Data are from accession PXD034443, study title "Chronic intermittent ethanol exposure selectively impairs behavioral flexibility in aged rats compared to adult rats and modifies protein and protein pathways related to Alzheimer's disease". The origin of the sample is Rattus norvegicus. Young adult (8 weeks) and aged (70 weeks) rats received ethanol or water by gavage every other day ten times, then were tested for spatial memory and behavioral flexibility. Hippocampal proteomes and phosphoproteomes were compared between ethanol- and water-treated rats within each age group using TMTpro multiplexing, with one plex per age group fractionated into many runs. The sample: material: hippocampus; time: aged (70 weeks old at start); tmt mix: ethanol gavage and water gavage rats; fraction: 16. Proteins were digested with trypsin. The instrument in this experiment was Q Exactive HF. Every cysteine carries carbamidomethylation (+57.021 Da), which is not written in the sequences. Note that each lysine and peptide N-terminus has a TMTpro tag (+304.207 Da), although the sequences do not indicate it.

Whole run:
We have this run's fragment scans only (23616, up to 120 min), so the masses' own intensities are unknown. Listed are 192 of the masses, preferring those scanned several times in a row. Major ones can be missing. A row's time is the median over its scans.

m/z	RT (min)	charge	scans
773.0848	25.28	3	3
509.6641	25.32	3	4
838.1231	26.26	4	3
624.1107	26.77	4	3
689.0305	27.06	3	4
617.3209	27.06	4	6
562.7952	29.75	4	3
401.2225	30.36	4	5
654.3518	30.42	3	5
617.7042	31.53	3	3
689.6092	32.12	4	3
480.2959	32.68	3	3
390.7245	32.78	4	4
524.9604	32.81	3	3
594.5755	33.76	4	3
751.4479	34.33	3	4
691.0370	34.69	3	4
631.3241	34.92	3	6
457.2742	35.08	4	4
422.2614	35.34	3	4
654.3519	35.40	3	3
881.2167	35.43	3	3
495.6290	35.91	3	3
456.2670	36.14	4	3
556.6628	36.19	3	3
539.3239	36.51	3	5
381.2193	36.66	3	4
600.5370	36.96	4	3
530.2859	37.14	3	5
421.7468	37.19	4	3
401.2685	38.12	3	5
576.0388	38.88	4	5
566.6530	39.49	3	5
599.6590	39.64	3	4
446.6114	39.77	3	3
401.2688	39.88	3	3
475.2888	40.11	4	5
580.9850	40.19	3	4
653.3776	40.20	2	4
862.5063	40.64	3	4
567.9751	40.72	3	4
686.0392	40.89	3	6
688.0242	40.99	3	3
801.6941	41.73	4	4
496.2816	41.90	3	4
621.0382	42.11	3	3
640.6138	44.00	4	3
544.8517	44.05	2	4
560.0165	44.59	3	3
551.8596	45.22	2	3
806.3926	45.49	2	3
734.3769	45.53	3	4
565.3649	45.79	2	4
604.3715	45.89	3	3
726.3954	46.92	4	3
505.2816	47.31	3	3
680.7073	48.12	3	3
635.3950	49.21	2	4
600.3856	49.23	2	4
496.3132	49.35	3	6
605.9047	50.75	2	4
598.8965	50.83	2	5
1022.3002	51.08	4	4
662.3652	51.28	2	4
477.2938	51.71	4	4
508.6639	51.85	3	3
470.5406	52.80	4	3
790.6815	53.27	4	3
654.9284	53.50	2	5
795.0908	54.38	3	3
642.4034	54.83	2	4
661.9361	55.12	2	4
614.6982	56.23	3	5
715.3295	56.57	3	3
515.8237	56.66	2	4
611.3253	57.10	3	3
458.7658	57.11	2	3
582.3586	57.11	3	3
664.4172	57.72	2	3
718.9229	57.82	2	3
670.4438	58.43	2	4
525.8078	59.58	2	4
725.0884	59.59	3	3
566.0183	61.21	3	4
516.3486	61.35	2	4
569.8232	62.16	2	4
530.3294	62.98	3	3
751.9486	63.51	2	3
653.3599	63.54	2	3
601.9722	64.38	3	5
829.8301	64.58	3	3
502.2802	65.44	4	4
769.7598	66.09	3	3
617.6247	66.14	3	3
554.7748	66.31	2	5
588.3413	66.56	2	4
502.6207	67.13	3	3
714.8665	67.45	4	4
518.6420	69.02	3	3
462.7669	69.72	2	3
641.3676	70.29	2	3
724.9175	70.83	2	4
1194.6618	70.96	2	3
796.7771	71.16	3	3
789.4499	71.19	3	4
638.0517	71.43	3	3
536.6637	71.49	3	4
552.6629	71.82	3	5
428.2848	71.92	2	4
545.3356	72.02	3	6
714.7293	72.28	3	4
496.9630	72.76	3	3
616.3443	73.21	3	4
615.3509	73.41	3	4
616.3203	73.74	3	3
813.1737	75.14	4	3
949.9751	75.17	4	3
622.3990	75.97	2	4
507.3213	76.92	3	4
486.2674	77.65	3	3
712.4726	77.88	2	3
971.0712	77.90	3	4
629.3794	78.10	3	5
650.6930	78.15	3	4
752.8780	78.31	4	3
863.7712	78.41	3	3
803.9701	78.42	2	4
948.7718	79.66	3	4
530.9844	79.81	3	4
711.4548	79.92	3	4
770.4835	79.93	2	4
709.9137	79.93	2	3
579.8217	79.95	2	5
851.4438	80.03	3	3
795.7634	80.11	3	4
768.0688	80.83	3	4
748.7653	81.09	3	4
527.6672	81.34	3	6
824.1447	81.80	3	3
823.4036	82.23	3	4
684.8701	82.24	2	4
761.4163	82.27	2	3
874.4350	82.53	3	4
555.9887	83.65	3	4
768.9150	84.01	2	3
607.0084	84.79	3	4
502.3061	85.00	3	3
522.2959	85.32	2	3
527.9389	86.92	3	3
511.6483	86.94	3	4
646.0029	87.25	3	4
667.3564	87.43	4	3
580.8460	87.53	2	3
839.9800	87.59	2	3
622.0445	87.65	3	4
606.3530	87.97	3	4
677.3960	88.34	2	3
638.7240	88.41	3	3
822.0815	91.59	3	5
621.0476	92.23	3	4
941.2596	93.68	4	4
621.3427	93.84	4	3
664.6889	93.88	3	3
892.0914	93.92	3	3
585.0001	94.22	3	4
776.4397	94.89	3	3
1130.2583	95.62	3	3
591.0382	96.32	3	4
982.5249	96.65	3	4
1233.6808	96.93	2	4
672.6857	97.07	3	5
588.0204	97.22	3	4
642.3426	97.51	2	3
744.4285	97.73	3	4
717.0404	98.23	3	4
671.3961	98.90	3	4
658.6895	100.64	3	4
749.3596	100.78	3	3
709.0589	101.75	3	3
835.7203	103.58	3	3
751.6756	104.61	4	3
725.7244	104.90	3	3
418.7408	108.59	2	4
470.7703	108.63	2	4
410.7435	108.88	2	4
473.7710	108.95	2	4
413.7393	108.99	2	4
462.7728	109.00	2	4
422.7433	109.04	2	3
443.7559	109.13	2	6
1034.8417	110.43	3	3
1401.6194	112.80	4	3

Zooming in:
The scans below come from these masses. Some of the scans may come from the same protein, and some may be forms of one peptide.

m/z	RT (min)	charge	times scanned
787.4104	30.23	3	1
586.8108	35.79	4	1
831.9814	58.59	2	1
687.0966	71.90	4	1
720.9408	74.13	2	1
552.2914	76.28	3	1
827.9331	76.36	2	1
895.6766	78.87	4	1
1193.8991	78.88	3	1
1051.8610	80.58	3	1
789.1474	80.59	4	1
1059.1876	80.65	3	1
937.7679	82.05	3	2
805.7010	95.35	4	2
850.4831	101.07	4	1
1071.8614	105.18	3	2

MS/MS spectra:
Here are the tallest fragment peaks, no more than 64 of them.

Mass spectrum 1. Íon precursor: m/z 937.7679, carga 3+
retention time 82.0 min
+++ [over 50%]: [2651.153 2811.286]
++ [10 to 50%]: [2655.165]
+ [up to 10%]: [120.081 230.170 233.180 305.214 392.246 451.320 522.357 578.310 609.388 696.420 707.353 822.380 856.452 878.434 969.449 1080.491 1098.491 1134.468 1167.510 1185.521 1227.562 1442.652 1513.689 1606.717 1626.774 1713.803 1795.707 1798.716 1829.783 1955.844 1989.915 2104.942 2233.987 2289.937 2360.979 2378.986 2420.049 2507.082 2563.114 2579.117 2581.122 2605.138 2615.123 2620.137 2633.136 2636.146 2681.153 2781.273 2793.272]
Fragment assignments:
451.320 → y(1)
522.357 → y(2)
609.388 → y(3)
696.420 → y(4)
856.452 → y(5)
1080.491 → y(7)
1227.562 → y(8)
1442.652 → y(10)
1513.689 → y(11)
1626.774 → y(12)
1713.803 → y(13)
1989.915 → y(15)
2104.942 → y(16)
2233.987 → y(17)
2420.049 → y(19)
392.246 → b(1)
578.310 → b(3)
707.353 → b(4)
822.380 → b(5)
969.449 → b(6)
1098.491 → b(7)
1185.521 → b(8)
1955.844 → b(15)
2289.937 → b(18)
2360.979 → b(19)
1167.510 → b(8)-H2O
2811.286 → parent
120.081 → Imm-F
305.214 → intact tag
Top candidate: SGEEDFESLASQFSDCSSAK plus a sodium ion in place of a proton (+21.982 Da), site not determined, probability 90%
Protein: Peptidyl-prolyl cis-trans isomerase (Pin1, B0BNL2)

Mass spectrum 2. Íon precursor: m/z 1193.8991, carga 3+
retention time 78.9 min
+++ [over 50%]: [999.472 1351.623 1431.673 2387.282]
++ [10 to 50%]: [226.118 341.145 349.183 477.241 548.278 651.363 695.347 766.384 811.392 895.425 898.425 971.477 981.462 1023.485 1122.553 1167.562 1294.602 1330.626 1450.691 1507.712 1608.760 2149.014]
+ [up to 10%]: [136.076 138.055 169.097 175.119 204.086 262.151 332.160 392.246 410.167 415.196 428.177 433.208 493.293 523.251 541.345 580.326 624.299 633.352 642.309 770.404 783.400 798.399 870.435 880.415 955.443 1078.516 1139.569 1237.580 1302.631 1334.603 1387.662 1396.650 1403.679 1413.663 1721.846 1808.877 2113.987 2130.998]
Fragment assignments:
175.119 → y(1)
262.151 → y(2)
349.183 → y(3)
477.241 → y(4)
548.278 → y(5)
695.347 → y(6)
766.384 → y(7)
895.425 → y(8)
1023.485 → y(9)
1122.553 → y(10)
1237.580 → y(11)
1294.602 → y(12)
1351.623 → y(13)
1450.691 → y(14)
1507.712 → y(15)
1608.760 → y(16)
1721.846 → y(17)
1808.877 → y(18)
2149.014 → y(21)
392.246 → b(1)
493.293 → b(2)
580.326 → b(3)
651.363 → b(4)
811.392 → b(5)
898.425 → b(6)
999.472 → b(7)
1167.562 → b(9)
1330.626 → b(10)
1431.673 → b(11)
332.160 → y(3)-NH3
1334.603 → y(13)-NH3
2130.998 → y(21)-H2O
633.352 → b(4)-H2O
880.415 → b(6)-H2O
981.462 → b(7)-H2O
1078.516 → b(8)-H2O
1413.663 → b(11)-H2O
783.400 → a(5)
870.435 → a(6)
971.477 → a(7)
1139.569 → a(9)
1302.631 → a(10)
1403.679 → a(11)
169.097 → int(PA)
226.118 → int(PQ)
341.145 → int(PQD)
428.177 → int(PQDS)
433.208 → int(TPAY)
642.309 → int(PQDSLT)
136.076 → Imm-Y
Top candidate: STSACSTPAYTPQDSLTGVGGDVQEAFAQSSR, probability 99%
Protein: Dystrobrevin (Dtna, A0A8I5ZQM2)

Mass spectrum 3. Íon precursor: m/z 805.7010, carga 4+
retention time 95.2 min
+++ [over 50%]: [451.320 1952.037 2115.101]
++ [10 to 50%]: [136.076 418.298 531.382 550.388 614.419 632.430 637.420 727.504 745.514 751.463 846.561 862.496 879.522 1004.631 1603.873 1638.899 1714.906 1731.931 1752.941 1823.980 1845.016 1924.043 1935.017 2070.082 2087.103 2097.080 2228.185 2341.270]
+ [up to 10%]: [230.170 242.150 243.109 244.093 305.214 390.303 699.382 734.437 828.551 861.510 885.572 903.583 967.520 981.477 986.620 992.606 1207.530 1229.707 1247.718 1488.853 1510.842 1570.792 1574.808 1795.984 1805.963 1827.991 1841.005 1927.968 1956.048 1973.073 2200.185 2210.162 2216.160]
Fragment assignments: none made
Top candidate: no peptide assigned

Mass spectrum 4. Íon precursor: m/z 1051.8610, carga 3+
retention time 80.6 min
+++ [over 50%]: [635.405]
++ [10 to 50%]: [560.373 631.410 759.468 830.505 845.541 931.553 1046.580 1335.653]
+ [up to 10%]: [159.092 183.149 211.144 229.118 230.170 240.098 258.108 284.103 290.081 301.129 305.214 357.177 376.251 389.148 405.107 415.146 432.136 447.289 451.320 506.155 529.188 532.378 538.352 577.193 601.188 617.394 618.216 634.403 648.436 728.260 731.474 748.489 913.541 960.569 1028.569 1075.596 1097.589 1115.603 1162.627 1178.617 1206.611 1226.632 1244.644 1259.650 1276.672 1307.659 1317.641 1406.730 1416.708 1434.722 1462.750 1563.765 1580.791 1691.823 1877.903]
Fragment assignments:
451.320 → y(1)
538.352 → y(2)
635.405 → y(3)
748.489 → y(4)
845.541 → y(5)
960.569 → y(6)
1075.596 → y(7)
1162.627 → y(8)
1276.672 → y(9)
1462.750 → y(10)
376.251 → b(1)
447.289 → b(2)
560.373 → b(3)
631.410 → b(4)
759.468 → b(5)
830.505 → b(6)
931.553 → b(7)
1046.580 → b(8)
1206.611 → b(9)
1335.653 → b(10)
1434.722 → b(11)
1563.765 → b(12)
1691.823 → b(13)
1877.903 → b(14)
617.394 → y(3)-H2O
1259.650 → y(9)-NH3
913.541 → b(7)-H2O
1028.569 → b(8)-H2O
1317.641 → b(10)-H2O
1416.708 → b(11)-H2O
532.378 → a(3)
731.474 → a(5)
1178.617 → a(9)
1307.659 → a(10)
1406.730 → a(11)
183.149 → int(PI-CO)
211.144 → int(PI)
229.118 → int(EV)
240.098 → int(EQ-H2O)
258.108 → int(EQ)
290.081 → int(CE)
301.129 → int(WN)
357.177 → int(VEQ)
389.148 → int(CEV)
405.107 → int(DCE)
415.146 → int(SDDP)
432.136 → int(NSDD)
506.155 → int(TDCE)
159.092 → Imm-W
305.214 → intact tag
Top candidate: AALAQATDCEVEQWNSDDPIPSK, probability 99%
Protein: RCG54768, isoform CRA_b (rCG_54768, A6IJ79)

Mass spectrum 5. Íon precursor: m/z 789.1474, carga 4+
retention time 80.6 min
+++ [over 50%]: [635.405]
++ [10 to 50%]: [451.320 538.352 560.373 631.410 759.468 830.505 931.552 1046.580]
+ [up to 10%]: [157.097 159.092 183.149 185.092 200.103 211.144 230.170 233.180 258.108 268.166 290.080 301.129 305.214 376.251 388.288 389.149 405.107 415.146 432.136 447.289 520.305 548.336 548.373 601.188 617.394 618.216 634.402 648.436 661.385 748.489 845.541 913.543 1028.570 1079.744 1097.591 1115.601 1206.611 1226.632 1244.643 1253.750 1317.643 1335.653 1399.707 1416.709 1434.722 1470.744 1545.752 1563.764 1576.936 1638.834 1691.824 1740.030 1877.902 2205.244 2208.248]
The same neutral mass as scan 4, in a different charge state and at about the same time. Shared peaks include that scan's b(12), b(13), b(14), y(1), y(2), y(3), y(4) and y(5).
Fragment assignments:
451.320 → y(1)
538.352 → y(2)
635.405 → y(3)
748.489 → y(4)
845.541 → y(5)
376.251 → b(1)
447.289 → b(2)
560.373 → b(3)
631.410 → b(4)
759.468 → b(5)
830.505 → b(6)
931.552 → b(7)
1046.580 → b(8)
1206.611 → b(9)
1335.653 → b(10)
1434.722 → b(11)
1563.764 → b(12)
1691.824 → b(13)
1877.902 → b(14)
617.394 → y(3)-H2O
913.543 → b(7)-H2O
1028.570 → b(8)-H2O
1317.643 → b(10)-H2O
1416.709 → b(11)-H2O
1545.752 → b(12)-H2O
157.097 → int(PS-CO)
183.149 → int(PI-CO)
185.092 → int(PS)
200.103 → int(AQ)
211.144 → int(PI)
258.108 → int(EQ)
290.080 → int(CE)
301.129 → int(WN)
389.149 → int(CEV)
405.107 → int(DCE)
415.146 → int(SDDP)
432.136 → int(NSDD)
159.092 → Imm-W
305.214 → intact tag
Top candidate: AALAQATDCEVEQWNSDDPIPSK, probability 99%
Protein: RCG54768, isoform CRA_b (rCG_54768, A6IJ79)

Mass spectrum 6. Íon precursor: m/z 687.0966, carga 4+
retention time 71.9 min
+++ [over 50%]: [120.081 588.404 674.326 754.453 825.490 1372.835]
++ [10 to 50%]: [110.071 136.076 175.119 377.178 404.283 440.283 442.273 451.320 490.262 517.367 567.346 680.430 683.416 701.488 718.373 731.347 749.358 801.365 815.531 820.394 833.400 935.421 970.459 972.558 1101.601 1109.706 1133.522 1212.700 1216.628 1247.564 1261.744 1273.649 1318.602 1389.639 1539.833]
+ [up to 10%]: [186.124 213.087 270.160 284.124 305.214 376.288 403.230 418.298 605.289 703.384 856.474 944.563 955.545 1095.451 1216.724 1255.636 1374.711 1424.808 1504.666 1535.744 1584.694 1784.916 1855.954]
Fragment assignments:
175.119 → y(1)
403.230 → y(3)
605.289 → y(5)
718.373 → y(6)
833.400 → y(7)
970.459 → y(8)
1133.522 → y(9)
1247.564 → y(10)
1318.602 → y(11)
1389.639 → y(12)
1504.666 → y(13)
801.365 → y(14)^2
404.283 → b(1)
517.367 → b(2)
588.404 → b(3)
701.488 → b(4)
815.531 → b(5)
1584.694 → y(14)-NH3
376.288 → a(1)
284.124 → int(PDA)
110.071 → Imm-H
136.076 → Imm-Y
305.214 → intact tag
Top candidate: VIAINVDDPDAANYHDISDVER, probability 99%
Protein: inorganic diphosphatase (Ppa1, Q499R7)

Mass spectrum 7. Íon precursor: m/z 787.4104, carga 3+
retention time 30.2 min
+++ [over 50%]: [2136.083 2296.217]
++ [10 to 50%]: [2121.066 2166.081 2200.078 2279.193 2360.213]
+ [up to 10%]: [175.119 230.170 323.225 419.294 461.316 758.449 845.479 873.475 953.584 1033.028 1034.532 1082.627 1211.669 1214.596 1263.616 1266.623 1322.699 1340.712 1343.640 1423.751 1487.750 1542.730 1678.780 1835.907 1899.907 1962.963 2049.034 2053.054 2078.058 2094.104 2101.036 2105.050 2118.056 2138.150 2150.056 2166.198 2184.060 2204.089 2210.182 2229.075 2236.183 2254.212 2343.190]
Fragment assignments:
175.119 → y(1)
953.584 → y(5)
1082.627 → y(6)
1211.669 → y(7)
1340.712 → y(8)
1487.750 → y(9)
1899.907 → y(13)
461.316 → b(1)
758.449 → b(4)
873.475 → b(5)
1322.699 → y(8)-H2O
1423.751 → y(9)-CH4SO
1835.907 → y(13)-CH4SO
1214.596 → b(8)-CH4SO
1343.640 → b(9)-CH4SO
1542.730 → b(11)-CH4SO
845.479 → a(5)
2360.213 → parent
Top candidate: RPAEDM(+15.99)EEEQAFKR, probability 90%
Protein: Heterogeneous nuclear ribonucleoprotein K (Hnrnpk, P61980)

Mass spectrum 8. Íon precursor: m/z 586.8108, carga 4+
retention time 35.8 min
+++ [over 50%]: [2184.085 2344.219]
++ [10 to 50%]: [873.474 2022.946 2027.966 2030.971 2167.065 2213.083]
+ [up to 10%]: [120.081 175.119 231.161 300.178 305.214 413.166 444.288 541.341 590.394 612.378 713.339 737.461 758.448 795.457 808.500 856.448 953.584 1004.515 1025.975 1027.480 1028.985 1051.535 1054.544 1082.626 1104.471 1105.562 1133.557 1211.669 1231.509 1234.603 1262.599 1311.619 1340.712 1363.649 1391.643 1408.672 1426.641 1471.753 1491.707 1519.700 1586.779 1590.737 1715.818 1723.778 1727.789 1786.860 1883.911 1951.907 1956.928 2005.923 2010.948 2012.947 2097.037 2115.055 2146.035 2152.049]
Compared with scan 7, the neutral mass is about 16.00 Da lighter. The peaks in common include that scan's b(4), b(5), y(1), y(5), y(6), y(7) and y(8). Shifted by that mass: scan 7's y(9) to 1471.753, y(13) to 1883.911.
Fragment assignments:
175.119 → y(1)
953.584 → y(5)
1082.626 → y(6)
1211.669 → y(7)
1340.712 → y(8)
1471.753 → y(9)
1586.779 → y(10)
1715.818 → y(11)
1786.860 → y(12)
1883.911 → y(13)
231.161 → b(1)^2
758.448 → b(4)
873.474 → b(5)
1004.515 → b(6)
1133.557 → b(7)
1262.599 → b(8)
1391.643 → b(9)
1519.700 → b(10)
1590.737 → b(11)
590.394 → y(2)-NH3
737.461 → y(3)-NH3
808.500 → y(4)-NH3
541.341 → b(2)-NH3
612.378 → b(3)-NH3
856.448 → b(5)-NH3
1105.562 → a(7)
1234.603 → a(8)
1363.649 → a(9)
1491.707 → a(10)
2344.219 → parent
413.166 → int(PAED)
120.081 → Imm-F
305.214 → intact tag
Top candidate: RPAEDMEEEQAFKR, probability 99%
Protein: Heterogeneous nuclear ribonucleoprotein K (Hnrnpk, P61980)

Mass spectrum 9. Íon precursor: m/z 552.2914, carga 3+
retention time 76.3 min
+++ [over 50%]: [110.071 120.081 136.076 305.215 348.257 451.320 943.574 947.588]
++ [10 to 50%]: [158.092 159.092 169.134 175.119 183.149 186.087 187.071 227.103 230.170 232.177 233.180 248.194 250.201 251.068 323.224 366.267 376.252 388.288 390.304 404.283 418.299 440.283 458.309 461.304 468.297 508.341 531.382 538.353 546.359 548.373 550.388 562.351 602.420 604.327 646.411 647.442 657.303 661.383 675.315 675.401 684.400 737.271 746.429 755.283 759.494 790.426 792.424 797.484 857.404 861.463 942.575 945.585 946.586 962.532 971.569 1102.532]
Fragment assignments:
418.299 → b(1)
546.359 → b(2)
661.383 → b(3)
790.426 → b(4)
861.463 → b(5)
186.087 → y(2)-H2O
187.071 → y(2)-NH3
390.304 → a(1)
136.076 → Imm-Y
305.215 → intact tag
Top candidate: LQDEAYQVSLQG, probability 90%
Protein: Dystrobrevin (Dtna, A0A8I5ZQM2)

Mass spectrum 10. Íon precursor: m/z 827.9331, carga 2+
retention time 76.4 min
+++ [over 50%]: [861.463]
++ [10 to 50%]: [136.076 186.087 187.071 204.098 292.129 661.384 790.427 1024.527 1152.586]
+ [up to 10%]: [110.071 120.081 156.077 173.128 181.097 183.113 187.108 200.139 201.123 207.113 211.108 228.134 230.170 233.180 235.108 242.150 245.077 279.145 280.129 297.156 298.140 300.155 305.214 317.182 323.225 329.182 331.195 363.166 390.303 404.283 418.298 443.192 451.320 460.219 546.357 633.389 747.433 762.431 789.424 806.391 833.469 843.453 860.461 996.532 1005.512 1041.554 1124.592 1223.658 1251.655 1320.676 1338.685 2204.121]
Same neutral mass as scan 9, in a different charge state and at about the same time. Shared peaks include that scan's b(1), b(2), b(3), b(4) and b(5).
Fragment assignments:
204.098 → y(2)
317.182 → y(3)
418.298 → b(1)
546.357 → b(2)
661.384 → b(3)
790.427 → b(4)
861.463 → b(5)
1024.527 → b(6)
1152.586 → b(7)
1251.655 → b(8)
1338.685 → b(9)
186.087 → y(2)-H2O
187.071 → y(2)-NH3
300.155 → y(3)-NH3
843.453 → b(5)-H2O
1320.676 → b(9)-H2O
390.303 → a(1)
633.389 → a(3)
762.431 → a(4)
833.469 → a(5)
996.532 → a(6)
1124.592 → a(7)
1223.658 → a(8)
173.128 → int(SL-CO)
183.113 → int(SL-H2O)
187.108 → int(VS)
200.139 → int(QV-CO)
201.123 → int(SL)
207.113 → int(AY-CO)
228.134 → int(QV)
235.108 → int(AY)
242.150 → int(LQ)
245.077 → int(DE)
292.129 → int(YQ)
329.182 → int(SLQ)
363.166 → int(AYQ)
136.076 → Imm-Y
305.214 → intact tag
Top candidate: LQDEAYQVSLQG, probability 99%
Protein: Dystrobrevin (Dtna, A0A8I5ZQM2)

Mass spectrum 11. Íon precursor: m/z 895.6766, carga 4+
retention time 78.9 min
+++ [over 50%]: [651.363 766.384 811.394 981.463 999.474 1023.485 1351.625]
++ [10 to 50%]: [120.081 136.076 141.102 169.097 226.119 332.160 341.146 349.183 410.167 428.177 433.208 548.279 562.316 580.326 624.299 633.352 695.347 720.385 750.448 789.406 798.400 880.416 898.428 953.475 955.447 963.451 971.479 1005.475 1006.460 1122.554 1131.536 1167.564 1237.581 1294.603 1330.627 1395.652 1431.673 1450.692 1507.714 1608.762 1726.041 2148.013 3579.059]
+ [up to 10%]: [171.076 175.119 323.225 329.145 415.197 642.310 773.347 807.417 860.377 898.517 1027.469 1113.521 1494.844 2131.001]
The same neutral mass as scan 2, at another charge and at about the same time. The peaks in common include that scan's y(9), y(10), y(11), y(12), y(13), y(14), y(15) and y(16).
Fragment assignments:
175.119 → y(1)
349.183 → y(3)
548.279 → y(5)
695.347 → y(6)
766.384 → y(7)
1023.485 → y(9)
1122.554 → y(10)
1237.581 → y(11)
1294.603 → y(12)
1351.625 → y(13)
1450.692 → y(14)
1507.714 → y(15)
1608.762 → y(16)
580.326 → b(3)
651.363 → b(4)
811.394 → b(5)
898.428 → b(6)
999.474 → b(7)
1167.564 → b(9)
1330.627 → b(10)
1431.673 → b(11)
332.160 → y(3)-NH3
1005.475 → y(9)-H2O
1006.460 → y(9)-NH3
2131.001 → y(21)-H2O
562.316 → b(3)-H2O
633.352 → b(4)-H2O
880.416 → b(6)-H2O
981.463 → b(7)-H2O
971.479 → a(7)
141.102 → int(PA-CO)
169.097 → int(PA)
226.119 → int(PQ)
329.145 → int(QEA)
341.146 → int(PQD)
428.177 → int(PQDS)
433.208 → int(TPAY)
642.310 → int(PQDSLT)
120.081 → Imm-F
136.076 → Imm-Y
Top candidate: STSACSTPAYTPQDSLTGVGGDVQEAFAQSSR, probability 99%
Protein: Dystrobrevin (Dtna, A0A8I5ZQM2)

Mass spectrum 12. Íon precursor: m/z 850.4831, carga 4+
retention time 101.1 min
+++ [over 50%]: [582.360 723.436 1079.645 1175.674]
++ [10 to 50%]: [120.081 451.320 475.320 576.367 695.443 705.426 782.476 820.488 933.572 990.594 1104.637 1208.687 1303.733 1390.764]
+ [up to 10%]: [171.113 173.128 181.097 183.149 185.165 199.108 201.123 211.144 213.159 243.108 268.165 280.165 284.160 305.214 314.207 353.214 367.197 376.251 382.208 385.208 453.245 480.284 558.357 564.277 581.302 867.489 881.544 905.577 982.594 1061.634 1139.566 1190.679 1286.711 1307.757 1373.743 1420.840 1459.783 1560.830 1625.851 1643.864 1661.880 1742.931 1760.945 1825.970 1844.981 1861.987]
Fragment assignments:
451.320 → y(1)
582.360 → y(2)
695.443 → y(3)
782.476 → y(4)
881.544 → y(5)
982.594 → y(6)
1079.645 → y(7)
1208.687 → y(8)
1307.757 → y(9)
1420.840 → y(10)
376.251 → b(1)
475.320 → b(2)
576.367 → b(3)
723.436 → b(4)
820.488 → b(5)
933.572 → b(6)
990.594 → b(7)
1104.637 → b(8)
1175.674 → b(9)
1303.733 → b(10)
1390.764 → b(11)
1061.634 → y(7)-H2O
1190.679 → y(8)-H2O
558.357 → b(3)-H2O
705.426 → b(4)-H2O
1286.711 → b(10)-NH3
1373.743 → b(11)-NH3
1459.783 → b(12)-H2O
1560.830 → b(13)-H2O
1661.880 → b(14)-H2O
1760.945 → b(15)-H2O
1861.987 → b(16)-H2O
905.577 → a(6)
171.113 → int(LG)
173.128 → int(VT-CO)
181.097 → int(PT-H2O)
183.149 → int(PL-CO)
185.165 → int(VL-CO)
199.108 → int(PT)
201.123 → int(VT)
211.144 → int(PL)
213.159 → int(VL)
243.108 → int(GNA)
268.165 → int(PLG)
314.207 → int(TVL)
382.208 → int(PLGN)
385.208 → int(PTVS)
453.245 → int(PLGNA)
581.302 → int(PLGNAQ)
120.081 → Imm-F
305.214 → intact tag
Top candidate: AVTFPLGNAQSSTTVTVLVEPTVSLMK, probability 99%
Protein: Nectin-3 (Nectin3, A6IQW8)

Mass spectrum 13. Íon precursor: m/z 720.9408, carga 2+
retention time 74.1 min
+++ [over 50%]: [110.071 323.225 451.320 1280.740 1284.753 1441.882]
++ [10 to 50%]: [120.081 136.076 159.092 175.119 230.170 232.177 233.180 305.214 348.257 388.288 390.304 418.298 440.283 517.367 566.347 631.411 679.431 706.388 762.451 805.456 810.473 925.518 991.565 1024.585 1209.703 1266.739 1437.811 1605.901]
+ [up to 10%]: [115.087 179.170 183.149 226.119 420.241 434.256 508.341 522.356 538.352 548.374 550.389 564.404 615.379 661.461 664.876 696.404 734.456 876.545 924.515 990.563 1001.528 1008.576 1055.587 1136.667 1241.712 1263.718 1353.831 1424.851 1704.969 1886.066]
Fragment assignments:
451.320 → y(1)
566.347 → y(2)
679.431 → y(3)
810.473 → y(4)
924.515 → y(5)
418.298 → b(1)
517.367 → b(2)
631.411 → b(3)
762.451 → b(4)
990.563 → b(6)
390.304 → a(1)
734.456 → a(4)
305.214 → intact tag
Top candidate: IVNMLDK, probability 70%; or LVNMLDK, probability 30%
Protein: receptor protein-tyrosine kinase (Epha4, D3ZZK3)

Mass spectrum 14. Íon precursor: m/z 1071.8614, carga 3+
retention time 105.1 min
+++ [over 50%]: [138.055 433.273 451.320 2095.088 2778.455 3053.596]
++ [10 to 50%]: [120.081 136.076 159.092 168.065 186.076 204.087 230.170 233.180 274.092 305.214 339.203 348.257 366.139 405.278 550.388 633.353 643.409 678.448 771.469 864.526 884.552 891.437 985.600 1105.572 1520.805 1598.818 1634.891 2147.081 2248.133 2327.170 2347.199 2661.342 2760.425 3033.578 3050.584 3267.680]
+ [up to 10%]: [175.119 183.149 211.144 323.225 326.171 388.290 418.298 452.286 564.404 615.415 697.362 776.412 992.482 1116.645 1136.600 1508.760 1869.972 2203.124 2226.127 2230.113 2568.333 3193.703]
Fragment assignments:
175.119 → y(1)
992.482 → y(8)
1105.572 → y(9)
1508.760 → y(12)
776.412 → b(4)
891.437 → b(5)
120.081 → Imm-F
305.214 → intact tag
Top candidate: DNLEDPLDDTATVFQQLEQLCTVSR as its M+2 isotope, probability 70%; or PYQCEECGKMFYCSSNLK, probability 5%
Protein: RAN binding protein 17 (Ranbp17, A0ABK0L397), if the peptide is right

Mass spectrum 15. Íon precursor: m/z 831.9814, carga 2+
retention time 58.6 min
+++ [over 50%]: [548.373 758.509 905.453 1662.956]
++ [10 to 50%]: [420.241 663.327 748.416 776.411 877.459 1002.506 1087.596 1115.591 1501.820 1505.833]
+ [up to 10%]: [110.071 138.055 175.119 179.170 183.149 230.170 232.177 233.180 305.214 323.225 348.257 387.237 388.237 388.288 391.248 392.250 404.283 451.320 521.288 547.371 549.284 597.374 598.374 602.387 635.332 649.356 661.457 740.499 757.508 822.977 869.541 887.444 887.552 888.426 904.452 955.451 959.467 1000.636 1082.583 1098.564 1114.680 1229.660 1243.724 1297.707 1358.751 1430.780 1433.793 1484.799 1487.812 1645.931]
Fragment assignments:
451.320 → y(1)
548.373 → y(2)
661.457 → y(3)
758.509 → y(4)
887.552 → y(5)
1000.636 → y(6)
1114.680 → y(7)
1243.724 → y(8)
420.241 → b(1)
549.284 → b(2)
663.327 → b(3)
776.411 → b(4)
905.453 → b(5)
1002.506 → b(6)
1115.591 → b(7)
740.499 → y(4)-H2O
869.541 → y(5)-H2O
887.444 → b(5)-H2O
888.426 → b(5)-NH3
1098.564 → b(7)-NH3
392.250 → a(1)
521.288 → a(2)
635.332 → a(3)
748.416 → a(4)
877.459 → a(5)
1087.596 → a(7)
822.977 → parent-H2O^2
1662.956 → parent
305.214 → intact tag
Top candidate: DENLEPLPK, probability 99%
Protein: Membrane-associated guanylate kinase, WW and PDZ domain-containing protein 3 (Magi3, Q9JK71)

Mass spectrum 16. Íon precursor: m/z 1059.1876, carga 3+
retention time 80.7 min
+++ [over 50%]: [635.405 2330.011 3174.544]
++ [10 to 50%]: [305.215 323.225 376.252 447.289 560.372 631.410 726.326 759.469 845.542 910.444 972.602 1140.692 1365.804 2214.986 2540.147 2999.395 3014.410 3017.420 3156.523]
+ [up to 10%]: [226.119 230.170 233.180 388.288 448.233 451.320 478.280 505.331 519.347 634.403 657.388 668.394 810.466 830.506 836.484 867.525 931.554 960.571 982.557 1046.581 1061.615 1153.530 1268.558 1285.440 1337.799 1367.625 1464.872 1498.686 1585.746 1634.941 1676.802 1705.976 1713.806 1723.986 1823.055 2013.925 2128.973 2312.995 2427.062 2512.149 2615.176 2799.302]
Relative to scan 4, the neutral mass is about 21.98 Da heavier. Recurring here: that scan's b(5), b(6), b(7), b(8), y(1), y(3), y(5) and y(6). Shifted by that mass: that scan's b(12) to 1585.746, b(13) to 1713.806.
Fragment assignments:
451.320 → y(1)
635.405 → y(3)
845.542 → y(5)
960.571 → y(6)
376.252 → b(1)
447.289 → b(2)
560.372 → b(3)
631.410 → b(4)
759.469 → b(5)
830.506 → b(6)
931.554 → b(7)
1046.581 → b(8)
1585.746 → b(12)
1713.806 → b(13)
2013.925 → b(15)
2312.995 → b(18)-H2O
305.215 → intact tag
Top candidate: AALAQATDCEVEQWNSDDPIPSK plus a sodium ion in place of a proton (+21.982 Da), site not determined, probability 90%
Protein: RCG54768, isoform CRA_b (rCG_54768, A6IJ79)

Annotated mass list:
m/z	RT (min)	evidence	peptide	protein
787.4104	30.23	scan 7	RPAEDM(+15.99)EEEQAFKR	Hnrnpk
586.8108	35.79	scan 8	RPAEDMEEEQAFKR	Hnrnpk
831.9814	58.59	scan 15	DENLEPLPK	Magi3
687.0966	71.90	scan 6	VIAINVDDPDAANYHDISDVER	Ppa1
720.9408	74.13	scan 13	IVNMLDK (I or L uncertain)	Epha4
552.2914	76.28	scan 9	LQDEAYQVSLQG	Dtna
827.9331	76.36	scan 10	LQDEAYQVSLQG	Dtna
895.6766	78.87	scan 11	STSACSTPAYTPQDSLTGVGGDVQEAFAQSSR	Dtna
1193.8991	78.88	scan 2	STSACSTPAYTPQDSLTGVGGDVQEAFAQSSR	Dtna
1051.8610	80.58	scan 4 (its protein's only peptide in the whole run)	AALAQATDCEVEQWNSDDPIPSK	RCG54768, isoform CRA_b (A6IJ79) (rests on one peptide)
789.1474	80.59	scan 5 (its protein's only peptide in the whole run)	AALAQATDCEVEQWNSDDPIPSK	RCG54768, isoform CRA_b (A6IJ79) (rests on one peptide)
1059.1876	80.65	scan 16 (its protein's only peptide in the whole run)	AALAQATDCEVEQWNSDDPIPSK, carrying a sodium ion in place of a proton (+21.982 Da) at an undetermined site	RCG54768, isoform CRA_b (A6IJ79) (rests on one peptide)
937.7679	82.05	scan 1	SGEEDFESLASQFSDCSSAK with a sodium ion in place of a proton (+21.982 Da) (unlocalised)	Pin1
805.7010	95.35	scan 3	unknown	-
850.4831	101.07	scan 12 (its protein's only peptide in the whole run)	AVTFPLGNAQSSTTVTVLVEPTVSLMK	Nectin3 (rests on one peptide)
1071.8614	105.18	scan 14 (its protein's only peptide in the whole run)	DNLEDPLDDTATVFQQLEQLCTVSR as its M+2 isotope (uncertain)	Ranbp17, if the peptide is right (rests on one peptide)

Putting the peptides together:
- Scans 2, 9, 10 and 11: 2 peptides of Dystrobrevin (Dtna, A0A8I5ZQM2). These scans cover residues 583-614 and 735-746 of its 746 residues.